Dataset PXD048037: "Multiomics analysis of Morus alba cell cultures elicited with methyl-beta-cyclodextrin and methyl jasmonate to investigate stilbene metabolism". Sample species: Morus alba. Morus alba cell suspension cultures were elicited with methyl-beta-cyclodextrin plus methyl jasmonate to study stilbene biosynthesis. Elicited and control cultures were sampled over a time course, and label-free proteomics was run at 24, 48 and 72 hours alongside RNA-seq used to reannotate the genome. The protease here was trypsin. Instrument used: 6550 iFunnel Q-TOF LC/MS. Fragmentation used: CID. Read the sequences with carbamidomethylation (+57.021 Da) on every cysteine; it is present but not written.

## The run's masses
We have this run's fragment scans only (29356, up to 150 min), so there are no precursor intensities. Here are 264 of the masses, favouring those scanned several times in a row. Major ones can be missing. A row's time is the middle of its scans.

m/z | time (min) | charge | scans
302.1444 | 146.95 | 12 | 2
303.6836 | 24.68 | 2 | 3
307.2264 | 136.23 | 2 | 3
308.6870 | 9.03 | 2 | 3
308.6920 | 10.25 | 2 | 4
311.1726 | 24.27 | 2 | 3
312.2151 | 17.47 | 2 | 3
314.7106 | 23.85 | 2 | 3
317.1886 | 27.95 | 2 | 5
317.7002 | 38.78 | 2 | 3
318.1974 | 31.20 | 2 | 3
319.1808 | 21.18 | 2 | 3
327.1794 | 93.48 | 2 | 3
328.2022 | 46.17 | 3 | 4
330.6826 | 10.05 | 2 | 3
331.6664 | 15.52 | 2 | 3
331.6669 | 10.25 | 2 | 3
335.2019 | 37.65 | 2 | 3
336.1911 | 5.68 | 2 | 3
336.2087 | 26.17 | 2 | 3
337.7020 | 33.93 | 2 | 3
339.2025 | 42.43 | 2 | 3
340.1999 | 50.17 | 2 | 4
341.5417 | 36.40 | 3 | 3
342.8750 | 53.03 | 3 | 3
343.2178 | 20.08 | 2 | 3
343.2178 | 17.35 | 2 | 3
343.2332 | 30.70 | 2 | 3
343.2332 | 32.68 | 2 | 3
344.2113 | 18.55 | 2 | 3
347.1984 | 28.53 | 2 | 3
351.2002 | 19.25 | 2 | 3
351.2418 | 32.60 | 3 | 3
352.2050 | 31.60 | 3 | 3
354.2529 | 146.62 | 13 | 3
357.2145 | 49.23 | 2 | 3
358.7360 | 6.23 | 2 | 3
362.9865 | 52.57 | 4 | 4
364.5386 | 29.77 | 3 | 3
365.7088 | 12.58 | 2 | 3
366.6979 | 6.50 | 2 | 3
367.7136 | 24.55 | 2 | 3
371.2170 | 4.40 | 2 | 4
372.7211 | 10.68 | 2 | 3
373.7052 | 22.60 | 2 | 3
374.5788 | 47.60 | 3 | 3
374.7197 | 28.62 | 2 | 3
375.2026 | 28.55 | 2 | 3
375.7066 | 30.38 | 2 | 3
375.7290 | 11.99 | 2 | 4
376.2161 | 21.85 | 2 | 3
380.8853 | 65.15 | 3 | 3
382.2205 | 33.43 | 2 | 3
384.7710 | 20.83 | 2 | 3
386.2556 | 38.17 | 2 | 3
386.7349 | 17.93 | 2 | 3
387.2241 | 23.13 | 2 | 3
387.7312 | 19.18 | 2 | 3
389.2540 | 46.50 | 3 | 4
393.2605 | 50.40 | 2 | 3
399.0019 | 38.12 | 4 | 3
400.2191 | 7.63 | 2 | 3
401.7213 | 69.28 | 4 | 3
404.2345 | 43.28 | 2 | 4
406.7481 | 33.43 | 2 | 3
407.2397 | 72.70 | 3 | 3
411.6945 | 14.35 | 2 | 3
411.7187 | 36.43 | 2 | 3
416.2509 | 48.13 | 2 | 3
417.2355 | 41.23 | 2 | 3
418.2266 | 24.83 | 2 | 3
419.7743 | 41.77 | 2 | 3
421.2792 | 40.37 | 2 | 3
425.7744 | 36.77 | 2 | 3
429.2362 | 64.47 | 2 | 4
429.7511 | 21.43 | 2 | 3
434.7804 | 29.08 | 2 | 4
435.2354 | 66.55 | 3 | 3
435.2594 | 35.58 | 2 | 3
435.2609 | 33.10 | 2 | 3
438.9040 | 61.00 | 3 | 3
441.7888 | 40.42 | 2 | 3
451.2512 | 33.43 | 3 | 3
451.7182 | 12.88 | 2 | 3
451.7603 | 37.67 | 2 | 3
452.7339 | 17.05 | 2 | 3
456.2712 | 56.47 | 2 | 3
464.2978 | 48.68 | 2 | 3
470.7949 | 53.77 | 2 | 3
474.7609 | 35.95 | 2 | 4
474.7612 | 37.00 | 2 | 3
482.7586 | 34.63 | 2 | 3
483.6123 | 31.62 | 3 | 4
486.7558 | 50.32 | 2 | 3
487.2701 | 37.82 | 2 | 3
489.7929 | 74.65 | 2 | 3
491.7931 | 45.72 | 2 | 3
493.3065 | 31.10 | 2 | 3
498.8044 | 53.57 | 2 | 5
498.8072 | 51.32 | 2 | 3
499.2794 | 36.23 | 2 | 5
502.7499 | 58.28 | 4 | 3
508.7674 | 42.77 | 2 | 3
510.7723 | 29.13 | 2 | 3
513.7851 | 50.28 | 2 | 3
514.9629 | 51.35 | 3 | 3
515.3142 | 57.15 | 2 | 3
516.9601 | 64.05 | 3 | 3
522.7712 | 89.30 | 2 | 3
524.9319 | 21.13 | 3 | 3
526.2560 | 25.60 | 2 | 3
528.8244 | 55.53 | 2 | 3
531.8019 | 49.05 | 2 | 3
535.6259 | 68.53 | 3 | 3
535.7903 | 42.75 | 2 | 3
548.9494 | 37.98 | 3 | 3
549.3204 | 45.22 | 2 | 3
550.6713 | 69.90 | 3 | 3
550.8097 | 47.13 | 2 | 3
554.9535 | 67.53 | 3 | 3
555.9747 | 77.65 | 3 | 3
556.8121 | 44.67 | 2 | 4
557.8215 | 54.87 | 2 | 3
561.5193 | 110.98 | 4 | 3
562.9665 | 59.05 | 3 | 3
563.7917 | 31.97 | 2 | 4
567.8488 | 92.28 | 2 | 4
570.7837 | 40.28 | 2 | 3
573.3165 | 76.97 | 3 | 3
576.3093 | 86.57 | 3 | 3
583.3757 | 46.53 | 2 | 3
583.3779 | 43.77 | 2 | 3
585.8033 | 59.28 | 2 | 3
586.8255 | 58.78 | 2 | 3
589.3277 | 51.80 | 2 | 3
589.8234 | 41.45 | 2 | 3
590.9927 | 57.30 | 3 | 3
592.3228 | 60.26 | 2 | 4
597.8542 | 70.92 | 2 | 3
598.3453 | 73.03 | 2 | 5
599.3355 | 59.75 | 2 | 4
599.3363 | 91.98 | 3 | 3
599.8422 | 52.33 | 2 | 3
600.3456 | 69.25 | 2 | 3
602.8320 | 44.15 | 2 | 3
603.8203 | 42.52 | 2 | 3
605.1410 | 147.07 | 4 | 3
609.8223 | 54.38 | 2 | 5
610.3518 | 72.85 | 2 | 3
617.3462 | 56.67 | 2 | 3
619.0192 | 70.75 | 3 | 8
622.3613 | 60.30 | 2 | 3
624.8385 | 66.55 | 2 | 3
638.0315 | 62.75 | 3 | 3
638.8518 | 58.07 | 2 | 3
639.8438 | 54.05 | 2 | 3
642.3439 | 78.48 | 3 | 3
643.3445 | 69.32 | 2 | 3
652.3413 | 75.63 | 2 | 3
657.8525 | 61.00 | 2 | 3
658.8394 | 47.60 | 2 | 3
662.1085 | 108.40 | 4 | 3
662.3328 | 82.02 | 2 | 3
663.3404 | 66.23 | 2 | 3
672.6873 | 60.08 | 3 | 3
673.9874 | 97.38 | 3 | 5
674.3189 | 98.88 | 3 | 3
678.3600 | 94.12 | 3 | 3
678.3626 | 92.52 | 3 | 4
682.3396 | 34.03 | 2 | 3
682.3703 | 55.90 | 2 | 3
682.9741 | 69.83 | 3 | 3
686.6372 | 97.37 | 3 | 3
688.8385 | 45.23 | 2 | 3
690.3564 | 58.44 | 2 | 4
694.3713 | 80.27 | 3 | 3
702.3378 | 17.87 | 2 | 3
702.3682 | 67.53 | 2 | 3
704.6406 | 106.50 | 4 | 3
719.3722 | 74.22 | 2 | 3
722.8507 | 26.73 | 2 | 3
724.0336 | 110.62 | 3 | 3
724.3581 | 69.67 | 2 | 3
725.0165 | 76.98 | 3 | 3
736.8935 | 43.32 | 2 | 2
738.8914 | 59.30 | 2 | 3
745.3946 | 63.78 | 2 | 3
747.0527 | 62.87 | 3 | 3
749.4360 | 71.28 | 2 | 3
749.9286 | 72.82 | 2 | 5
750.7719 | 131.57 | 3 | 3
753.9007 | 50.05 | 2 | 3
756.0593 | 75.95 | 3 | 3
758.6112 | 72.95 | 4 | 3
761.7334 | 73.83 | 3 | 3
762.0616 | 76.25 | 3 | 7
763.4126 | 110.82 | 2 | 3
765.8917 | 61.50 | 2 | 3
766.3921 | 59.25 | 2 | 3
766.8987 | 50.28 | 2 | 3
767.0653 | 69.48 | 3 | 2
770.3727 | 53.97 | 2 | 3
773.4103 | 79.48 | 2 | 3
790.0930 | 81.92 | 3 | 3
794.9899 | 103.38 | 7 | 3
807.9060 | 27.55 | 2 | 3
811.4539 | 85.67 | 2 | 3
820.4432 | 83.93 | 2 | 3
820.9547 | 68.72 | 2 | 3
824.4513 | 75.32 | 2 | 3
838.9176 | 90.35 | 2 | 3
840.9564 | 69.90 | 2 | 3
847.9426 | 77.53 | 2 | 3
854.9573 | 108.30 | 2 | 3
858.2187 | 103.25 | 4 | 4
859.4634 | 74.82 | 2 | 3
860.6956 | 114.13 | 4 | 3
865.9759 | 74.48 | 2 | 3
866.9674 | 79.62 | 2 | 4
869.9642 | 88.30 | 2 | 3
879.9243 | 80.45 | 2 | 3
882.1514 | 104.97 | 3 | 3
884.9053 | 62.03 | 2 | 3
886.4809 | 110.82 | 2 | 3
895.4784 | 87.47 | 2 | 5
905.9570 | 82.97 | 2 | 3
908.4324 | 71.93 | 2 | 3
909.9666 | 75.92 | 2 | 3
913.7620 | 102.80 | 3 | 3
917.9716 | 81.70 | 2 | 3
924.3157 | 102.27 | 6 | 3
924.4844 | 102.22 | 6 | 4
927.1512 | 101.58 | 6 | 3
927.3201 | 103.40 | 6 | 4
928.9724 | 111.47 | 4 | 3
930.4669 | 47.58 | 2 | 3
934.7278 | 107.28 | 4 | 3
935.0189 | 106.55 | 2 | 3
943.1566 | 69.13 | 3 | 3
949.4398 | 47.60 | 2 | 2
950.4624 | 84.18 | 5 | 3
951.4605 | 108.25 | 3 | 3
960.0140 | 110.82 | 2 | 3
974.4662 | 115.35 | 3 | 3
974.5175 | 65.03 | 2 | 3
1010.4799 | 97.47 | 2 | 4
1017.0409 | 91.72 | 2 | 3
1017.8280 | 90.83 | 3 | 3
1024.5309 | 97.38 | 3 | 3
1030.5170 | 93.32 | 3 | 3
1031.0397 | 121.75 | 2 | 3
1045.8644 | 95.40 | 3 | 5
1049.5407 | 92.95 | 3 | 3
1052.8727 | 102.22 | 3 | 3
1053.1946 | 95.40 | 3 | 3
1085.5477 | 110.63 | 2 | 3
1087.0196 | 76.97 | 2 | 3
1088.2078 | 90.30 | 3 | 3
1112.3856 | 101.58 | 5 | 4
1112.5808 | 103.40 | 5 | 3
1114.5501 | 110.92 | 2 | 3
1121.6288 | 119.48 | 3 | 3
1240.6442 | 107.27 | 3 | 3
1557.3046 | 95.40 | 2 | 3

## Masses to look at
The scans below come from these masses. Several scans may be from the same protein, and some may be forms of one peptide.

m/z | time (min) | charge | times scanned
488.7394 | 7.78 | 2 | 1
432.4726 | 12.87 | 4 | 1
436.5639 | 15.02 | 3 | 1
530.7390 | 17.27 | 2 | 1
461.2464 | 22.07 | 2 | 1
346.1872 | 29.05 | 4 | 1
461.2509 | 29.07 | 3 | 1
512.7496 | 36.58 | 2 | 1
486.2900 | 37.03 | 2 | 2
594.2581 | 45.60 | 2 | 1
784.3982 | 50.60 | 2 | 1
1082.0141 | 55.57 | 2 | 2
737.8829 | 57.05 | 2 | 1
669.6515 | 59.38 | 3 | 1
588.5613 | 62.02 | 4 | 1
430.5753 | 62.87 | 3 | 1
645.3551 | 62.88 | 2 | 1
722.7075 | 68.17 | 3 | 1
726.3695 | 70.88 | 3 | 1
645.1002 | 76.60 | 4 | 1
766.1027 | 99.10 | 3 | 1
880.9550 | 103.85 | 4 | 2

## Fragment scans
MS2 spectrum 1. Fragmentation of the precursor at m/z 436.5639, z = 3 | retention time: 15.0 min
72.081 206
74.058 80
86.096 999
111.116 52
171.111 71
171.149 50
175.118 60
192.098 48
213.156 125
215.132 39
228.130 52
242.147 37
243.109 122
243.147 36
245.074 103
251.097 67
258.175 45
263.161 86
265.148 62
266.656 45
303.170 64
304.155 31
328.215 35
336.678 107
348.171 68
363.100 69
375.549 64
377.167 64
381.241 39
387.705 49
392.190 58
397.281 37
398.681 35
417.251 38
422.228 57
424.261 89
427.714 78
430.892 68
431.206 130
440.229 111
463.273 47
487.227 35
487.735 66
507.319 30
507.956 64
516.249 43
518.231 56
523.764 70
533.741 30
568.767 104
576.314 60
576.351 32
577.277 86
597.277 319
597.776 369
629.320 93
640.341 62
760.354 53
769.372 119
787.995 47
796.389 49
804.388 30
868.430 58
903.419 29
Ions assigned: 72.081: imm(V), 74.058: imm(T), 86.096: imm(L/I), 175.118: y(1), 263.161: b(5) 2+, 392.190: y(6) 2+, 422.228: y(3)-H2O, 424.261: b(4), 430.892: precursor-NH3 3+, 440.229: y(3), 640.341: b(6), 769.372: b(7)
Possible peptides: {"RGPITDEVHQR": "40%", "none of these": "60%"}

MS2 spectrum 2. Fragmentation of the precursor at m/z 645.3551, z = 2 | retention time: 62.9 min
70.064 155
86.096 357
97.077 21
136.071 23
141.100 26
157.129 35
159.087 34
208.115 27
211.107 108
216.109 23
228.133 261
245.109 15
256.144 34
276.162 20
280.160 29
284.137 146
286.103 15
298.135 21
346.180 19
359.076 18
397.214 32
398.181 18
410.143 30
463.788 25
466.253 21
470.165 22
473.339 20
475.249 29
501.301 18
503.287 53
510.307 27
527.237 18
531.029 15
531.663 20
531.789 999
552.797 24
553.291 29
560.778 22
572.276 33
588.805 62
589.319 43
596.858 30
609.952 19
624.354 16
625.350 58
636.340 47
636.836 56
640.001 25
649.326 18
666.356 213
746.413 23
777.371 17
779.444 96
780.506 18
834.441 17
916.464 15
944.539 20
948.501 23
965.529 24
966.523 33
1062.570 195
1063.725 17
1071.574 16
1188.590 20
Ions assigned: 70.064: imm(P), 86.096: imm(L/I), 211.107: b(2)-NH3, 228.133: b(2), 256.144: int. PW-CO, 276.162: y(2), 284.137: int. PW, 398.181: int. NPW, 503.287: y(4), 531.789: y(8) 2+, 588.805: y(9) 2+, 624.354: b(5), 636.340: precursor-H2O 2+, 636.836: precursor-NH3 2+, 649.326: y(5)-NH3, 666.356: y(5), 779.444: y(6), 948.501: y(7)-NH3, 965.529: y(7), 1062.570: y(8)
Possible peptides: {"INPWIYQVTR": "99%"}

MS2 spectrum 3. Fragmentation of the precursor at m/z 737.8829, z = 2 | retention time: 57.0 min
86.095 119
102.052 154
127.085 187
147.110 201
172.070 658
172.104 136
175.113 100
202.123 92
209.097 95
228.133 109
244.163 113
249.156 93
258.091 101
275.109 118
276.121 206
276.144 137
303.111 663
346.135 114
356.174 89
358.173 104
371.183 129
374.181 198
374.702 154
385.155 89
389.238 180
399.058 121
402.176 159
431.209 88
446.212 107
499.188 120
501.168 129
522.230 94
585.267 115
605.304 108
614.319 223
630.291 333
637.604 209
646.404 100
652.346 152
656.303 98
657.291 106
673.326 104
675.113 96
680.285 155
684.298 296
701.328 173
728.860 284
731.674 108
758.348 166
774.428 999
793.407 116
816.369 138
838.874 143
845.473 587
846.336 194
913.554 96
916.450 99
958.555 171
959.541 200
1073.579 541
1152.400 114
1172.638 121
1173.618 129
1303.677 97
Ions assigned: 86.095: imm(L/I), 172.070: b(2), 228.133: int. QV, 303.111: b(3), 358.173: int. AGTQ, 374.181: a(4), 385.155: b(4)-NH3, 389.238: y(3), 402.176: b(4), 499.188: b(5)-H2O, 630.291: b(6), 652.346: y(12) 2+, 684.298: b(7)-NH3, 701.328: b(7), 758.348: b(8), 774.428: y(7), 845.473: y(8), 958.555: y(9), 1073.579: y(10), 1172.638: y(11), 1303.677: y(12)
Possible peptides: {"GNMVDIAGTQVEIK": "99%"}

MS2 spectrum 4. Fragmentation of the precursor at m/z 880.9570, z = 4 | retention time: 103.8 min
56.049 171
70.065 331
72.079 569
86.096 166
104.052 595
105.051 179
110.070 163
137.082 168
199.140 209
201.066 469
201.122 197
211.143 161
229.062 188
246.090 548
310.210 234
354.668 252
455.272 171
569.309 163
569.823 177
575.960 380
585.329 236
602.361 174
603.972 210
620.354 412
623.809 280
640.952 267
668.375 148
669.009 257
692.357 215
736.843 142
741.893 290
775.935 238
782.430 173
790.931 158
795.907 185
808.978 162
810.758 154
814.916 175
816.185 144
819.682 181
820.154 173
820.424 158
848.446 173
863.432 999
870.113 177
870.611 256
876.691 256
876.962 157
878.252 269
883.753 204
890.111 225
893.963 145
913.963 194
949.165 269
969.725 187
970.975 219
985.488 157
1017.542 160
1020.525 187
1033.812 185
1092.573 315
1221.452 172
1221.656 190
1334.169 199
Ions assigned: 70.065: imm(P), 72.079: imm(V), 86.096: imm(L/I), 104.052: imm(M), 110.070: imm(H), 201.122: int. VT, 211.143: int. PL, 229.062: b(2)-NH3, 246.090: b(2), 575.960: y(17) 3+, 585.329: y(6)-NH3, 602.361: y(6), 782.430: b(14)-NH3 2+, 790.931: b(14) 2+, 814.916: y(16) 2+, 819.682: y(31) 4+, 848.446: y(8), 863.432: y(17) 2+, 876.691: precursor-NH3 4+, 913.963: y(18) 2+, 970.975: y(19) 2+, 985.488: y(9), 1020.525: y(20) 2+, 1092.573: y(31) 3+, 1334.169: y(25) 2+
Possible peptides: {"MNPLVSVLHLYDVVNTPGVTADISHMDTGAVVR": "90%"}

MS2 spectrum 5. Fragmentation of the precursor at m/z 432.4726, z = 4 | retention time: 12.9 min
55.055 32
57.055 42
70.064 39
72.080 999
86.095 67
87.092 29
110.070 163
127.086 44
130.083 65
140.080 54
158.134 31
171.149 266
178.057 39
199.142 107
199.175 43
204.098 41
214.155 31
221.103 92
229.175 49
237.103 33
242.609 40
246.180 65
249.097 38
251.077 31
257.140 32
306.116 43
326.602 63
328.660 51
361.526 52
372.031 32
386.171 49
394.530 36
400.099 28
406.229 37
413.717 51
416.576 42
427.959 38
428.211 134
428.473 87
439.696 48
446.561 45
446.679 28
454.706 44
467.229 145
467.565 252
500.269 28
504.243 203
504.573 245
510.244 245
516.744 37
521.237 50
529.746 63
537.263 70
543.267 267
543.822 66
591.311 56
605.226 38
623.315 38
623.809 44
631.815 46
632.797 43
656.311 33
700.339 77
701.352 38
Ions assigned: 72.080: imm(V), 86.095: imm(L/I), 110.070: imm(H), 171.149: a(2), 199.142: b(2), 328.660: y(5) 2+, 386.171: y(6) 2+, 428.211: precursor-NH3 4+, 446.561: b(11) 3+, 454.706: y(7) 2+, 467.229: y(11) 3+, 510.244: y(12) 3+, 543.267: y(13) 3+, 631.815: y(10) 2+, 656.311: y(5), 700.339: y(11) 2+
Possible peptides: {"VVEHQIIHDHETNR": "99%"}

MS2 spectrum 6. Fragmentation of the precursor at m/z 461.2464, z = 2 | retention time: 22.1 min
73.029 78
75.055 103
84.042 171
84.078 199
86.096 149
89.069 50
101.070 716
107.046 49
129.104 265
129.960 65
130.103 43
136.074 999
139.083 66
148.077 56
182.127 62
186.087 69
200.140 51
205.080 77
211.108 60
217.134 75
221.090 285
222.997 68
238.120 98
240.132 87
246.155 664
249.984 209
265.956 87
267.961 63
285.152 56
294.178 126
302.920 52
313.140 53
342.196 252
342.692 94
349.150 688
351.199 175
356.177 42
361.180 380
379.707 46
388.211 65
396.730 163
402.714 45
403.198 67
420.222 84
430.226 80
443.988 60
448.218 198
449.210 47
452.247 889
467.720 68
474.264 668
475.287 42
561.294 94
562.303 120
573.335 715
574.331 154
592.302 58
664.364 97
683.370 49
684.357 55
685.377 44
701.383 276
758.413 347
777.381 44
Ions assigned: 86.096: imm(L/I), 101.070: imm(Q), 136.074: imm(Y), 186.087: int. GQ, 221.090: b(2), 246.155: y(2), 285.152: int. GQV, 342.196: y(6)-H2O 2+, 342.692: y(6)-NH3 2+, 349.150: b(3), 351.199: y(6) 2+, 361.180: y(3), 379.707: y(7) 2+, 420.222: a(4), 448.218: b(4), 474.264: y(4), 561.294: b(5), 573.335: y(5), 683.370: y(6)-H2O, 684.357: y(6)-NH3, 701.383: y(6), 758.413: y(7)
Possible peptides: {"YGQVIDAR": "90%"}

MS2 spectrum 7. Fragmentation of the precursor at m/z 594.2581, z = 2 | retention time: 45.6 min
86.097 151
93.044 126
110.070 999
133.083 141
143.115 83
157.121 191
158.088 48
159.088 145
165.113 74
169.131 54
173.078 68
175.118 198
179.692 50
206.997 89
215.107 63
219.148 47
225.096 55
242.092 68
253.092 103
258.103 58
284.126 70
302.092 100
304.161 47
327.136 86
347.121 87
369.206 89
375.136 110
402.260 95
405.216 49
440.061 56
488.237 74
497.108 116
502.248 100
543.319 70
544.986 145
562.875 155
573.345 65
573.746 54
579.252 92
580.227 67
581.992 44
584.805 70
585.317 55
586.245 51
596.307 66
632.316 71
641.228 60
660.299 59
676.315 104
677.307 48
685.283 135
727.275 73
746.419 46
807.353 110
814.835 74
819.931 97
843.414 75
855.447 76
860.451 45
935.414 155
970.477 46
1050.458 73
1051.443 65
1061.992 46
Ions assigned: 110.070: imm(H), 158.088: y(1)-NH3, 159.088: imm(W), 175.118: y(1), 225.096: a(2), 253.092: b(2), 641.228: b(5), 676.315: y(4), 807.353: y(5), 935.414: y(6)
Possible peptides: {"HDQMEWWR": "99%"}

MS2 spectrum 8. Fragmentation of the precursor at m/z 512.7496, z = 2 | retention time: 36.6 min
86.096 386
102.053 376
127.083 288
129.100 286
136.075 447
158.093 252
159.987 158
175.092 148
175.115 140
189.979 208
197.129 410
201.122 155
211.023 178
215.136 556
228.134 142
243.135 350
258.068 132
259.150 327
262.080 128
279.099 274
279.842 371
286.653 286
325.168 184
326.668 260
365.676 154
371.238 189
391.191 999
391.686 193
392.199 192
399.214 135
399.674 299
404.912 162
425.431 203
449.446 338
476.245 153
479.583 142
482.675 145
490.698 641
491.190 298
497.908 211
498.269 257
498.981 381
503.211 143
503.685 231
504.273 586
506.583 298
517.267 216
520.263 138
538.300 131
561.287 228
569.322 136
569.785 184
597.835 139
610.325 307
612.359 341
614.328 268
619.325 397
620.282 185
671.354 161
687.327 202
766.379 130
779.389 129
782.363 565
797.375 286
Ions assigned: -
Possible peptides: unidentified

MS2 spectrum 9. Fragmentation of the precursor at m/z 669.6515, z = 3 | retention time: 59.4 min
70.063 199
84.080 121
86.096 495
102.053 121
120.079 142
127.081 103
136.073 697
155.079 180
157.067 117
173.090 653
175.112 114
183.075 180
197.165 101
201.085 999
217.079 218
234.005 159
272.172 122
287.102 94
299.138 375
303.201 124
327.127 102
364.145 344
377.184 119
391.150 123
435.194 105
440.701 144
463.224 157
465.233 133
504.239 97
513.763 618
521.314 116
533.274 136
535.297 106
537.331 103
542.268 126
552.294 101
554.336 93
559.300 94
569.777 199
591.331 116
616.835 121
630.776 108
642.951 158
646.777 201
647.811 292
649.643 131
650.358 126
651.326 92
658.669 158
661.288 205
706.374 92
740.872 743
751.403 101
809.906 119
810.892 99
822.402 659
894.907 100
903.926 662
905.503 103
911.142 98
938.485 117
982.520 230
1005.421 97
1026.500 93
Ions assigned: 84.080: imm(K-NH3), 86.096: imm(L/I), 102.053: imm(E), 120.079: imm(F), 136.073: imm(Y), 173.090: a(2), 183.075: b(2)-H2O, 201.085: b(2), 217.079: int. TD, 364.145: b(3), 521.314: y(4), 647.811: y(11) 2+, 650.358: y(5), 740.872: y(13) 2+, 822.402: y(14) 2+, 894.907: y(15)-H2O 2+, 903.926: y(15) 2+
Possible peptides: {"AEYYSVTDDEALEAFKR": "90%"}

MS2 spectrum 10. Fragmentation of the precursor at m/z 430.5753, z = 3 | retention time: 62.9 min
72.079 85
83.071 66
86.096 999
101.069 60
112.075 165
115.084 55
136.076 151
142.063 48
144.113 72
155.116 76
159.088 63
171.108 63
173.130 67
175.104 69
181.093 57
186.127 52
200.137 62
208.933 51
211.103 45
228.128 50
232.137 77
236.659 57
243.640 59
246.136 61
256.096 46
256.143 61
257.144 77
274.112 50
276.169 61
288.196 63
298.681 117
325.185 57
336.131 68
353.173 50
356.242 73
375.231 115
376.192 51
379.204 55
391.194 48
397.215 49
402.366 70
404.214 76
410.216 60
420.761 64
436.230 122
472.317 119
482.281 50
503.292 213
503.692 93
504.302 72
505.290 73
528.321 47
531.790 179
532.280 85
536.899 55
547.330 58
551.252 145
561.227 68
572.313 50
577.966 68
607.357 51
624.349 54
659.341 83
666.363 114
The same neutral mass as scan 2, in a different charge state and at about the same time. Shared peaks include that scan's b(5), y(2), y(4), y(5) and y(8) 2+.
Ions assigned: 72.079: imm(V), 86.096: imm(L/I), 136.076: imm(Y), 200.137: a(2), 243.640: y(4)-NH3 2+, 276.169: y(2), 325.185: b(3), 375.231: y(3), 391.194: int. YQV, 503.292: y(4), 531.790: y(8) 2+, 624.349: b(5), 666.363: y(5)
Possible peptides: {"INPWIYQVTR": "90%"}

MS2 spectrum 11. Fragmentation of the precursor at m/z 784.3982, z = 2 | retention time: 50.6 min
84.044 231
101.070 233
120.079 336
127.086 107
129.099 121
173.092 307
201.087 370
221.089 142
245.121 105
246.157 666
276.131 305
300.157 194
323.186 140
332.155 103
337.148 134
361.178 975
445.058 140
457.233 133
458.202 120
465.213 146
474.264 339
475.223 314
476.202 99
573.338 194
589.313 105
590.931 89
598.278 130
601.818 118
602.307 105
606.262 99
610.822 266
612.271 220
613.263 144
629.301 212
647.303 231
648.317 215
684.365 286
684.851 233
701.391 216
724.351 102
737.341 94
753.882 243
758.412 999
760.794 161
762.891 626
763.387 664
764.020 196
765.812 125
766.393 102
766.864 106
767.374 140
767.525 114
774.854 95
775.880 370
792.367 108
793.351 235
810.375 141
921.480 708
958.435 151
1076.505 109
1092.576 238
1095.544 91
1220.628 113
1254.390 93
Compared with scan 6, this peptide measures about 646.30 Da heavier. The peaks in common include that scan's y(2), y(3), y(4), y(5), y(6) and y(7).
Ions assigned: 84.044: imm(E-H2O), 101.070: imm(Q), 120.079: imm(F), 173.092: a(2), 201.087: b(2), 221.089: int. YG, 246.157: y(2), 276.131: int. FQ, 300.157: int. IDA, 361.178: y(3), 457.233: y(4)-NH3, 458.202: b(4)-H2O, 474.264: y(4), 573.338: y(5), 601.818: y(10)-H2O 2+, 602.307: y(10)-NH3 2+, 610.822: y(10) 2+, 629.301: b(5)-H2O, 647.303: b(5), 684.365: y(11) 2+, 701.391: y(6), 758.412: y(7), 775.880: precursor-NH3 2+, 792.367: b(6)-H2O, 793.351: b(6)-NH3, 810.375: b(6), 921.480: y(8), 1076.505: b(9)-H2O, 1092.576: y(9), 1220.628: y(10)
Possible peptides: {"EAFQK(+43.01)YGQVIDAR": "90%"}

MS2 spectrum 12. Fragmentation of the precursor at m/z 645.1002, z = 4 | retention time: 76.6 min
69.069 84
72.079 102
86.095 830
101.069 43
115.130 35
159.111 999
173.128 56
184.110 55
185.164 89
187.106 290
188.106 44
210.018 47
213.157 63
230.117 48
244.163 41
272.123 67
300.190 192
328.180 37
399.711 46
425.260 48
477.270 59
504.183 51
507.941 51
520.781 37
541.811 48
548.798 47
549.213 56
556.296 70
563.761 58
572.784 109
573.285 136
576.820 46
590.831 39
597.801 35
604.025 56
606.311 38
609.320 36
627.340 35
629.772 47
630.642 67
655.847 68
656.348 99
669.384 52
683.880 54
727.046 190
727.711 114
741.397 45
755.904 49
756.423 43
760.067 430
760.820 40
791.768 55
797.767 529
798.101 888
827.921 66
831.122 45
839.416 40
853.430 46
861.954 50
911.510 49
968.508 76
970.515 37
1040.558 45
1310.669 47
Ions assigned: 72.079: imm(V), 86.095: imm(L/I), 101.069: imm(Q), 159.111: a(2), 185.164: int. VL-CO, 187.106: b(2), 213.157: int. VL, 272.123: int. VDG, 300.190: b(3), 399.711: y(6) 2+, 425.260: y(3), 548.798: y(9) 2+, 556.296: y(4), 597.801: y(10)-NH3 2+, 606.311: y(10) 2+, 655.847: y(11) 2+, 656.348: y(11) 2+ isotope, 669.384: y(5), 683.880: b(14) 2+, 727.046: y(20) 3+, 741.397: b(15) 2+, 755.904: y(13) 2+, 760.067: y(21) 3+, 797.767: y(22) 3+, 798.101: y(22) 3+ isotope, 827.921: y(15) 2+, 911.510: y(7), 1310.669: y(11)
Possible peptides: {"SVLVDRPVGGSSIVDGQIELMLHR": "99%"}

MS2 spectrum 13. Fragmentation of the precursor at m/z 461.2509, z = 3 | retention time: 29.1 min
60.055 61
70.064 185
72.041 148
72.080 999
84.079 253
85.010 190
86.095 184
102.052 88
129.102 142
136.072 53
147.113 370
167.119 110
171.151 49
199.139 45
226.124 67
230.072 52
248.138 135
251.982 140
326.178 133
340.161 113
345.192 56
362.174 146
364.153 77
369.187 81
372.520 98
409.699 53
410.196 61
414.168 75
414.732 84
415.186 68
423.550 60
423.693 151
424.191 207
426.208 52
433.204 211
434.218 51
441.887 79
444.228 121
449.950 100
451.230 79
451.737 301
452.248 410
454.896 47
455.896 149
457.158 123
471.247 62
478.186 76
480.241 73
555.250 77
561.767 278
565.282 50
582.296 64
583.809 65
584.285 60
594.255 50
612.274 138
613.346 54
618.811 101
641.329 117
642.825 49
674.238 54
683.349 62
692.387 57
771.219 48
Ions assigned: 70.064: imm(P), 84.079: imm(K-NH3), 86.095: imm(L/I), 129.102: y(1)-H2O, 147.113: y(1), 369.187: b(3), 415.186: b(8)-NH3 2+, 423.693: b(8) 2+, 426.208: b(4), 480.241: b(9) 2+, 555.250: b(5), 561.767: b(10) 2+, 594.255: b(6)-H2O, 612.274: b(6)
Possible peptides: {"RPDGEGPHIYLK": "90%"}

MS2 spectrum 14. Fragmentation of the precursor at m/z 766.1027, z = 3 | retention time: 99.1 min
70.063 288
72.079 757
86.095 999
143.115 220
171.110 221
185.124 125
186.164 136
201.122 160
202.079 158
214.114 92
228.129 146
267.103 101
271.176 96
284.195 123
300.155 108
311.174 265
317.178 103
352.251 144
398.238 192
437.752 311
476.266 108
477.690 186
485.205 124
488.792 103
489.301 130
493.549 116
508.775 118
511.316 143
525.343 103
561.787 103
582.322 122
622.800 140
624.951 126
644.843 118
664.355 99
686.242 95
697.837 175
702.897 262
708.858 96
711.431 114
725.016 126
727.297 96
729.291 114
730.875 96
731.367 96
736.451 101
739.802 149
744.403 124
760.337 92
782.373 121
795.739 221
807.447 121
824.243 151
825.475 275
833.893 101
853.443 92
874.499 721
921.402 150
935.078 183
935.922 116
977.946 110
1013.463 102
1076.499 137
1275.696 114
Ions assigned: 70.063: imm(P), 72.079: imm(V), 86.095: imm(L/I), 185.124: b(2), 284.195: b(3), 300.155: int. AEV, 398.238: b(4), 437.752: y(8) 2+, 511.316: b(5), 664.355: y(6), 711.431: b(7), 825.475: b(8), 874.499: y(8), 1275.696: y(12)
Possible peptides: {"AIVNLISNPVNSTVPIAAEVFK": "90%"}

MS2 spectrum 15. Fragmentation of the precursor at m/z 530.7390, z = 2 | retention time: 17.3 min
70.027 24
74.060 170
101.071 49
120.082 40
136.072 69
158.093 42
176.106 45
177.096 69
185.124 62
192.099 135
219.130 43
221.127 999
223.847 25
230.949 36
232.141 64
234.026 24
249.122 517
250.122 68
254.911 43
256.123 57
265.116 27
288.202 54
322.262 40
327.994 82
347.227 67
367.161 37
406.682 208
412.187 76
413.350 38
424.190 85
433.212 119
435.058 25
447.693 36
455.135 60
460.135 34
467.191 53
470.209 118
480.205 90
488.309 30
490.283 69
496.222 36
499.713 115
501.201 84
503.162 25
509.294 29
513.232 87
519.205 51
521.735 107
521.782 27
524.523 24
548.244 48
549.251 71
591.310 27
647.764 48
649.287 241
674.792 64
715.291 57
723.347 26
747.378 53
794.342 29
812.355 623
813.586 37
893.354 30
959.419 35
Ions assigned: 74.060: a(1), 120.082: imm(F), 158.093: y(1)-NH3, 221.127: a(2), 232.141: y(2), 249.122: b(2), 265.116: int. YT, 406.682: y(7) 2+, 412.187: b(3), 433.212: y(4), 480.205: y(8) 2+, 513.232: b(4), 521.735: precursor-H2O 2+, 548.244: y(5), 649.287: y(6), 715.291: b(6), 794.342: y(7)-H2O, 812.355: y(7), 959.419: y(8)
Possible peptides: {"TFYTDSNGR": "99%"}

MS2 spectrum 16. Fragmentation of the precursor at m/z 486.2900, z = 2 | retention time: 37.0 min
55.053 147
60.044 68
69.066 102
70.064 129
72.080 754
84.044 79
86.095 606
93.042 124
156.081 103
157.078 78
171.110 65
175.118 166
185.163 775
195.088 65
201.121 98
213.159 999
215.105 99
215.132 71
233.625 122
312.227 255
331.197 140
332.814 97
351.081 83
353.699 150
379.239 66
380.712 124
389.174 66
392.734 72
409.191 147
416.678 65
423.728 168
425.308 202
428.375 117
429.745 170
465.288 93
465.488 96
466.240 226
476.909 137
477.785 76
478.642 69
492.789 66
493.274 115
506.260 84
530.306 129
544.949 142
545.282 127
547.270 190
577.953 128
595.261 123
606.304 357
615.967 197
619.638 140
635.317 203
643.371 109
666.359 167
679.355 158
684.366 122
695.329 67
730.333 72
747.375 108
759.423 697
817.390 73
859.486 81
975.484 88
Ions assigned: 60.044: imm(S), 70.064: imm(P), 72.080: imm(V), 84.044: imm(E-H2O), 86.095: imm(L/I), 185.163: a(2), 201.121: int. LS, 213.159: b(2), 312.227: b(3), 331.197: y(3), 425.308: b(4), 429.745: y(8) 2+, 547.270: y(5), 759.423: y(7)
Possible peptides: {"LVVLSEPSK": "85%", "none of these": "15%"}

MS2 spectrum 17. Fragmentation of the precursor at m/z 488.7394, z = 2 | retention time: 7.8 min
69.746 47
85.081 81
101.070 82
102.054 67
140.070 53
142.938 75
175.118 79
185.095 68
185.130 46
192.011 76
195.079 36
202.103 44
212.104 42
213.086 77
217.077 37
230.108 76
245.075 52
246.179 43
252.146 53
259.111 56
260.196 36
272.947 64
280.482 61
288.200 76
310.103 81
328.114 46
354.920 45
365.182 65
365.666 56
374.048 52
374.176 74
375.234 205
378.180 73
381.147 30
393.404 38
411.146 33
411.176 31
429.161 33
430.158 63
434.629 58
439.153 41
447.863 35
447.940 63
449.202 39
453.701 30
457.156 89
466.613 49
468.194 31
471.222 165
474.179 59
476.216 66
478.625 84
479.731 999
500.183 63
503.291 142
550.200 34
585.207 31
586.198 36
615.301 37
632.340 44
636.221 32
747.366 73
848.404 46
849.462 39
Ions assigned: 101.070: a(1), 102.054: imm(E), 175.118: y(1), 212.104: b(2)-H2O, 213.086: b(2)-NH3, 230.108: b(2), 245.075: int. DE, 252.146: y(4) 2+, 288.200: y(2), 328.114: b(3)-NH3, 365.182: y(6)-H2O 2+, 365.666: y(6)-NH3 2+, 374.176: y(6) 2+, 375.234: y(3), 457.156: b(4)-NH3, 474.179: b(4), 479.731: precursor-H2O 2+, 503.291: y(4), 585.207: b(5)-NH3, 615.301: y(5)-NH3, 632.340: y(5), 747.366: y(6), 848.404: y(7)
Possible peptides: {"QTDEQSLR": "99%"}

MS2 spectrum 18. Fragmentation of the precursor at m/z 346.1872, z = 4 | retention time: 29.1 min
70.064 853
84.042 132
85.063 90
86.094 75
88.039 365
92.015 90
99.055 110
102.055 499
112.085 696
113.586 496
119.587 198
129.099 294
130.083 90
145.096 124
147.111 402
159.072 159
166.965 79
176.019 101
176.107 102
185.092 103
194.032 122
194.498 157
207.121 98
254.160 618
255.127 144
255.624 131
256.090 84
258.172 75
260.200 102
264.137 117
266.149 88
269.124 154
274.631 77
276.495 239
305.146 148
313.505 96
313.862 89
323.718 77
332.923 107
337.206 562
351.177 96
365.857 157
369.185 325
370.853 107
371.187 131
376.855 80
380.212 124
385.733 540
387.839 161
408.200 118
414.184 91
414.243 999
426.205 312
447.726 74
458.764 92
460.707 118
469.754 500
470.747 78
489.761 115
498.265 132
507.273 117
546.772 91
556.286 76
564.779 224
Same neutral mass as scan 13, at another charge and at about the same time. Recurring here: that scan's b(3), b(4) and y(1).
Ions assigned: 70.064: imm(P), 86.094: imm(L/I), 88.039: imm(D), 102.055: imm(E), 112.085: imm(R-NH3), 147.111: y(1), 254.160: b(2), 260.200: y(2), 269.124: b(5)-H2O 2+, 276.495: y(7) 3+, 337.206: y(5) 2+, 351.177: b(3)-H2O, 369.185: b(3), 376.855: y(10) 3+, 385.733: y(6) 2+, 408.200: b(4)-H2O, 414.243: y(7) 2+, 426.205: b(4), 469.754: y(8)-H2O 2+, 498.265: y(9)-H2O 2+, 507.273: y(9) 2+, 564.779: y(10) 2+
Possible peptides: {"RPDGEGPHIYLK": "99%"}

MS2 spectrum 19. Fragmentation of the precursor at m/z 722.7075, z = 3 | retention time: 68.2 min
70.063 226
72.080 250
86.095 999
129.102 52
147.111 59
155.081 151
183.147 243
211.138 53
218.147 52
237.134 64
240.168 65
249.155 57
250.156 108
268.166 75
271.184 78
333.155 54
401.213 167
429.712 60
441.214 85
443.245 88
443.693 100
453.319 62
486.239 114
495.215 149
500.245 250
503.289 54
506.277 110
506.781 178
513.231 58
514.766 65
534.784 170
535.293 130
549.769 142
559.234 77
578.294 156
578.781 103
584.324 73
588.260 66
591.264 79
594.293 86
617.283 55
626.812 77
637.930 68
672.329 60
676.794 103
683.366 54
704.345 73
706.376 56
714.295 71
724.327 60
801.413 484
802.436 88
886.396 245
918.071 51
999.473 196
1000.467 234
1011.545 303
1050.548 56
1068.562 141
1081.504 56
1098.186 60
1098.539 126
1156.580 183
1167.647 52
Ions assigned: 70.063: imm(P), 72.080: imm(V), 86.095: imm(L/I), 129.102: y(1)-H2O, 147.111: y(1), 155.081: int. GP, 237.134: int. HV, 268.166: int. GPI, 401.213: y(8) 2+, 443.693: b(7) 2+, 495.215: b(4), 500.245: b(8) 2+, 506.277: y(10) 2+, 534.784: y(11) 2+, 549.769: b(9) 2+, 578.294: b(10) 2+, 584.324: y(12) 2+, 591.264: y(6), 594.293: b(5), 626.812: b(11) 2+, 683.366: b(12) 2+, 704.345: y(7), 801.413: y(8), 886.396: b(7), 999.473: b(8), 1011.545: y(10), 1050.548: y(11)-H2O, 1068.562: y(11), 1098.539: b(9), 1167.647: y(12)
Possible peptides: {"EHVEVEYIVGPIPINDGTGK": "98%"}

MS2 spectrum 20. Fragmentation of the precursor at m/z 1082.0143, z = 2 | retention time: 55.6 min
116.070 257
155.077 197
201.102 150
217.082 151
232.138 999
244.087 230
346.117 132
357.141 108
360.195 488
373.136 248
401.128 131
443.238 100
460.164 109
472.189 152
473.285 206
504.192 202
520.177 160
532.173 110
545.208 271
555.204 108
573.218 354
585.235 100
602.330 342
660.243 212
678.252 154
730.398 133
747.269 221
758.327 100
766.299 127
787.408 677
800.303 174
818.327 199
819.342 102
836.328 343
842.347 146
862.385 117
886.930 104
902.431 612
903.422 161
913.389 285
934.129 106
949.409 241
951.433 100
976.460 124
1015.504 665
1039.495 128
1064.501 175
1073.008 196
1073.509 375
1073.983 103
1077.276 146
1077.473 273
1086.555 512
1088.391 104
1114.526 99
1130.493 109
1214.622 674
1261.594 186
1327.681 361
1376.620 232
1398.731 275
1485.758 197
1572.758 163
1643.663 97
Ions assigned: 217.082: int. SE, 232.138: y(2), 360.195: y(3), 373.136: b(4)-H2O, 473.285: y(4), 573.218: b(6)-H2O, 602.330: y(5), 660.243: b(7)-H2O, 678.252: b(7), 730.398: y(6), 747.269: b(8)-H2O, 787.408: y(7), 818.327: b(9)-H2O, 836.328: b(9), 886.930: y(17) 2+, 902.431: y(8), 949.409: b(10), 1015.504: y(9), 1073.008: precursor-H2O 2+, 1073.509: precursor-NH3 2+, 1077.473: b(11), 1086.555: y(10), 1130.493: b(12)-H2O, 1214.622: y(11), 1261.594: b(13), 1327.681: y(12), 1376.620: b(14), 1398.731: y(13), 1485.758: y(14)
Possible peptides: {"SSSEEASSAIQALDGQELQGR": "99%"}

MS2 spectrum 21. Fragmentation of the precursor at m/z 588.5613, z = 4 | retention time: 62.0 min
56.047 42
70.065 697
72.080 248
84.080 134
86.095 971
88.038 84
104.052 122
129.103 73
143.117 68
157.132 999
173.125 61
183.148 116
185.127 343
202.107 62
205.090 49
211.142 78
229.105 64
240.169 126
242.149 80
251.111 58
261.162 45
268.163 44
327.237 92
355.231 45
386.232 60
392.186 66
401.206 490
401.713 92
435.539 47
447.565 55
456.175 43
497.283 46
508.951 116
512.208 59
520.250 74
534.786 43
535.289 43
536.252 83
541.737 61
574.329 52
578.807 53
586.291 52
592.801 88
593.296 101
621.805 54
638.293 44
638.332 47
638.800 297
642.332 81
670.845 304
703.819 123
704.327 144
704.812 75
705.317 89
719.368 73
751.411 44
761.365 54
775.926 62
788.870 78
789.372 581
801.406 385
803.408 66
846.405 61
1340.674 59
Compared with scan 19, this peptide measures about 185.12 Da heavier. Recurring here: scan 19's y(8), y(8) 2+ and y(11) 2+. Shifted by that mass, divided by the ion's charge: scan 19's b(7) 2+ to 536.252 (b(9) 2+ here), b(8) 2+ to 592.801 (b(10) 2+ here), b(9) 2+ to 642.332 (b(11) 2+ here), b(10) 2+ to 670.845 (b(12) 2+ here), b(11) 2+ to 719.368 (b(13) 2+ here).
Ions assigned: 70.065: imm(P), 72.080: imm(V), 84.080: imm(K-NH3), 86.095: imm(L/I), 88.038: imm(D), 129.103: y(1)-H2O, 268.163: int. GPI, 401.206: y(8) 2+, 447.565: b(12) 3+, 534.786: y(11) 2+, 535.289: y(11) 2+ isotope, 536.252: b(9) 2+, 592.801: b(10) 2+, 642.332: b(11) 2+, 670.845: b(12) 2+, 719.368: b(13) 2+, 801.406: y(8), 1340.674: b(12)
Possible peptides: {"GKEHVEVEYIVGPIPINDGTGK": "90%"}

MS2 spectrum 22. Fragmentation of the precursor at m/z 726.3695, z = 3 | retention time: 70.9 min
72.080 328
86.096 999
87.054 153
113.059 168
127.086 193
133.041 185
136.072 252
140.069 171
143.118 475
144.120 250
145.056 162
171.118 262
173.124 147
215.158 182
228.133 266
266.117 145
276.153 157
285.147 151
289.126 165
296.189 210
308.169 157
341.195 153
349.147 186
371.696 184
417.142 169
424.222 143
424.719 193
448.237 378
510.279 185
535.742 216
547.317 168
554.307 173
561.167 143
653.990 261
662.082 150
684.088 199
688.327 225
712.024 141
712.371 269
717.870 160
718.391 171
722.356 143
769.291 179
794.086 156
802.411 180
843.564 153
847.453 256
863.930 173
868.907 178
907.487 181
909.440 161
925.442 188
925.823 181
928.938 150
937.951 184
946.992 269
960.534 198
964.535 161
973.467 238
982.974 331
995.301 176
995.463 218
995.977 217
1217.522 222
Ions assigned: -
Possible peptides: no peptide assigned

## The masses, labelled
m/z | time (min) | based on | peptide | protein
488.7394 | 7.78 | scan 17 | QTDEQSLR | Glycine-rich RNA-binding protein 2 (W9RRE1)
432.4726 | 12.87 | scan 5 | VVEHQIIHDHETNR | Heterogeneous nuclear ribonucleoprotein 27C (W9S209)
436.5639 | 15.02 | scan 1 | RGPITDEVHQR (only a guess) | Lysosomal alpha-mannosidase (W9R0K3), if the peptide is right
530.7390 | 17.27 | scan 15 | TFYTDSNGR | Lysosomal alpha-mannosidase (W9R0K3)
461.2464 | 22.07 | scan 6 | YGQVIDAR | Glycine-rich RNA-binding protein 2 (W9RRE1)
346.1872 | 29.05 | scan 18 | RPDGEGPHIYLK | Tryptophan synthase (W9RBZ6)
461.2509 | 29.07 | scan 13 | RPDGEGPHIYLK | Tryptophan synthase (W9RBZ6)
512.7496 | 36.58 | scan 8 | unlabelled | -
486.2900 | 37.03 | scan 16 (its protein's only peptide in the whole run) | LVVLSEPSK | Uncharacterized protein (W9S8E7) (rests on one peptide)
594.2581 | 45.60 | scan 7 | HDQMEWWR | CS domain-containing protein (W9RP37)
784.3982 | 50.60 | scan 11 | EAFQK(+43.01)YGQVIDAR | Glycine-rich RNA-binding protein 2 (W9RRE1)
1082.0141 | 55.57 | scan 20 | SSSEEASSAIQALDGQELQGR | Glycine-rich RNA-binding protein 2 (W9RRE1)
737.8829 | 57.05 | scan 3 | GNMVDIAGTQVEIK | Heterogeneous nuclear ribonucleoprotein 27C (W9S209)
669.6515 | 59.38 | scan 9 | AEYYSVTDDEALEAFKR | Tryptophan synthase (W9RBZ6)
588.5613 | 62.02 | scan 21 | GKEHVEVEYIVGPIPINDGTGK | Lysosomal alpha-mannosidase (W9R0K3)
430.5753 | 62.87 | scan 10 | INPWIYQVTR | Lysosomal alpha-mannosidase (W9R0K3)
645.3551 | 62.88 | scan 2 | INPWIYQVTR | Lysosomal alpha-mannosidase (W9R0K3)
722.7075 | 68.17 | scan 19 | EHVEVEYIVGPIPINDGTGK | Lysosomal alpha-mannosidase (W9R0K3)
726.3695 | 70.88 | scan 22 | unlabelled | -
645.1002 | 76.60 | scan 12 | SVLVDRPVGGSSIVDGQIELMLHR | Lysosomal alpha-mannosidase (W9R0K3)
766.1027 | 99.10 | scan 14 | AIVNLISNPVNSTVPIAAEVFK | Malate dehydrogenase (W9RYI8)
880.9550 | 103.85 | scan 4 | MNPLVSVLHLYDVVNTPGVTADISHMDTGAVVR | Malate dehydrogenase (W9RYI8)

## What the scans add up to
- Scans 2, 10, 12, 15, 19 and 21: 5 peptides of Lysosomal alpha-mannosidase (L484_008686, W9R0K3, Morus notabilis). These scans cover residues 570-579, 583-604, 619-627 and 669-692 of its 901 residues. Scan 1 may belong here too.
- Scans 3 and 5: 2 peptides of Heterogeneous nuclear ribonucleoprotein 27C (L484_014869, W9S209, Morus notabilis). These scans cover residues 133-146 and 168-181 of its 352 residues.
- Scans 4 and 14: 2 peptides of Malate dehydrogenase (L484_016089, W9RYI8, Morus notabilis). These scans cover residues 72-104 and 161-182 of its 362 residues.
- Scans 6, 11, 17 and 20: 4 peptides of Glycine-rich RNA-binding protein 2 (L484_007114, W9RRE1, Morus notabilis). These scans cover residues 53-73 and 92-112 of its 277 residues.
- Scans 9, 13 and 18: 2 peptides of Tryptophan synthase (L484_017799, W9RBZ6, Morus notabilis). These scans cover residues 143-154 and 400-416 of its 552 residues.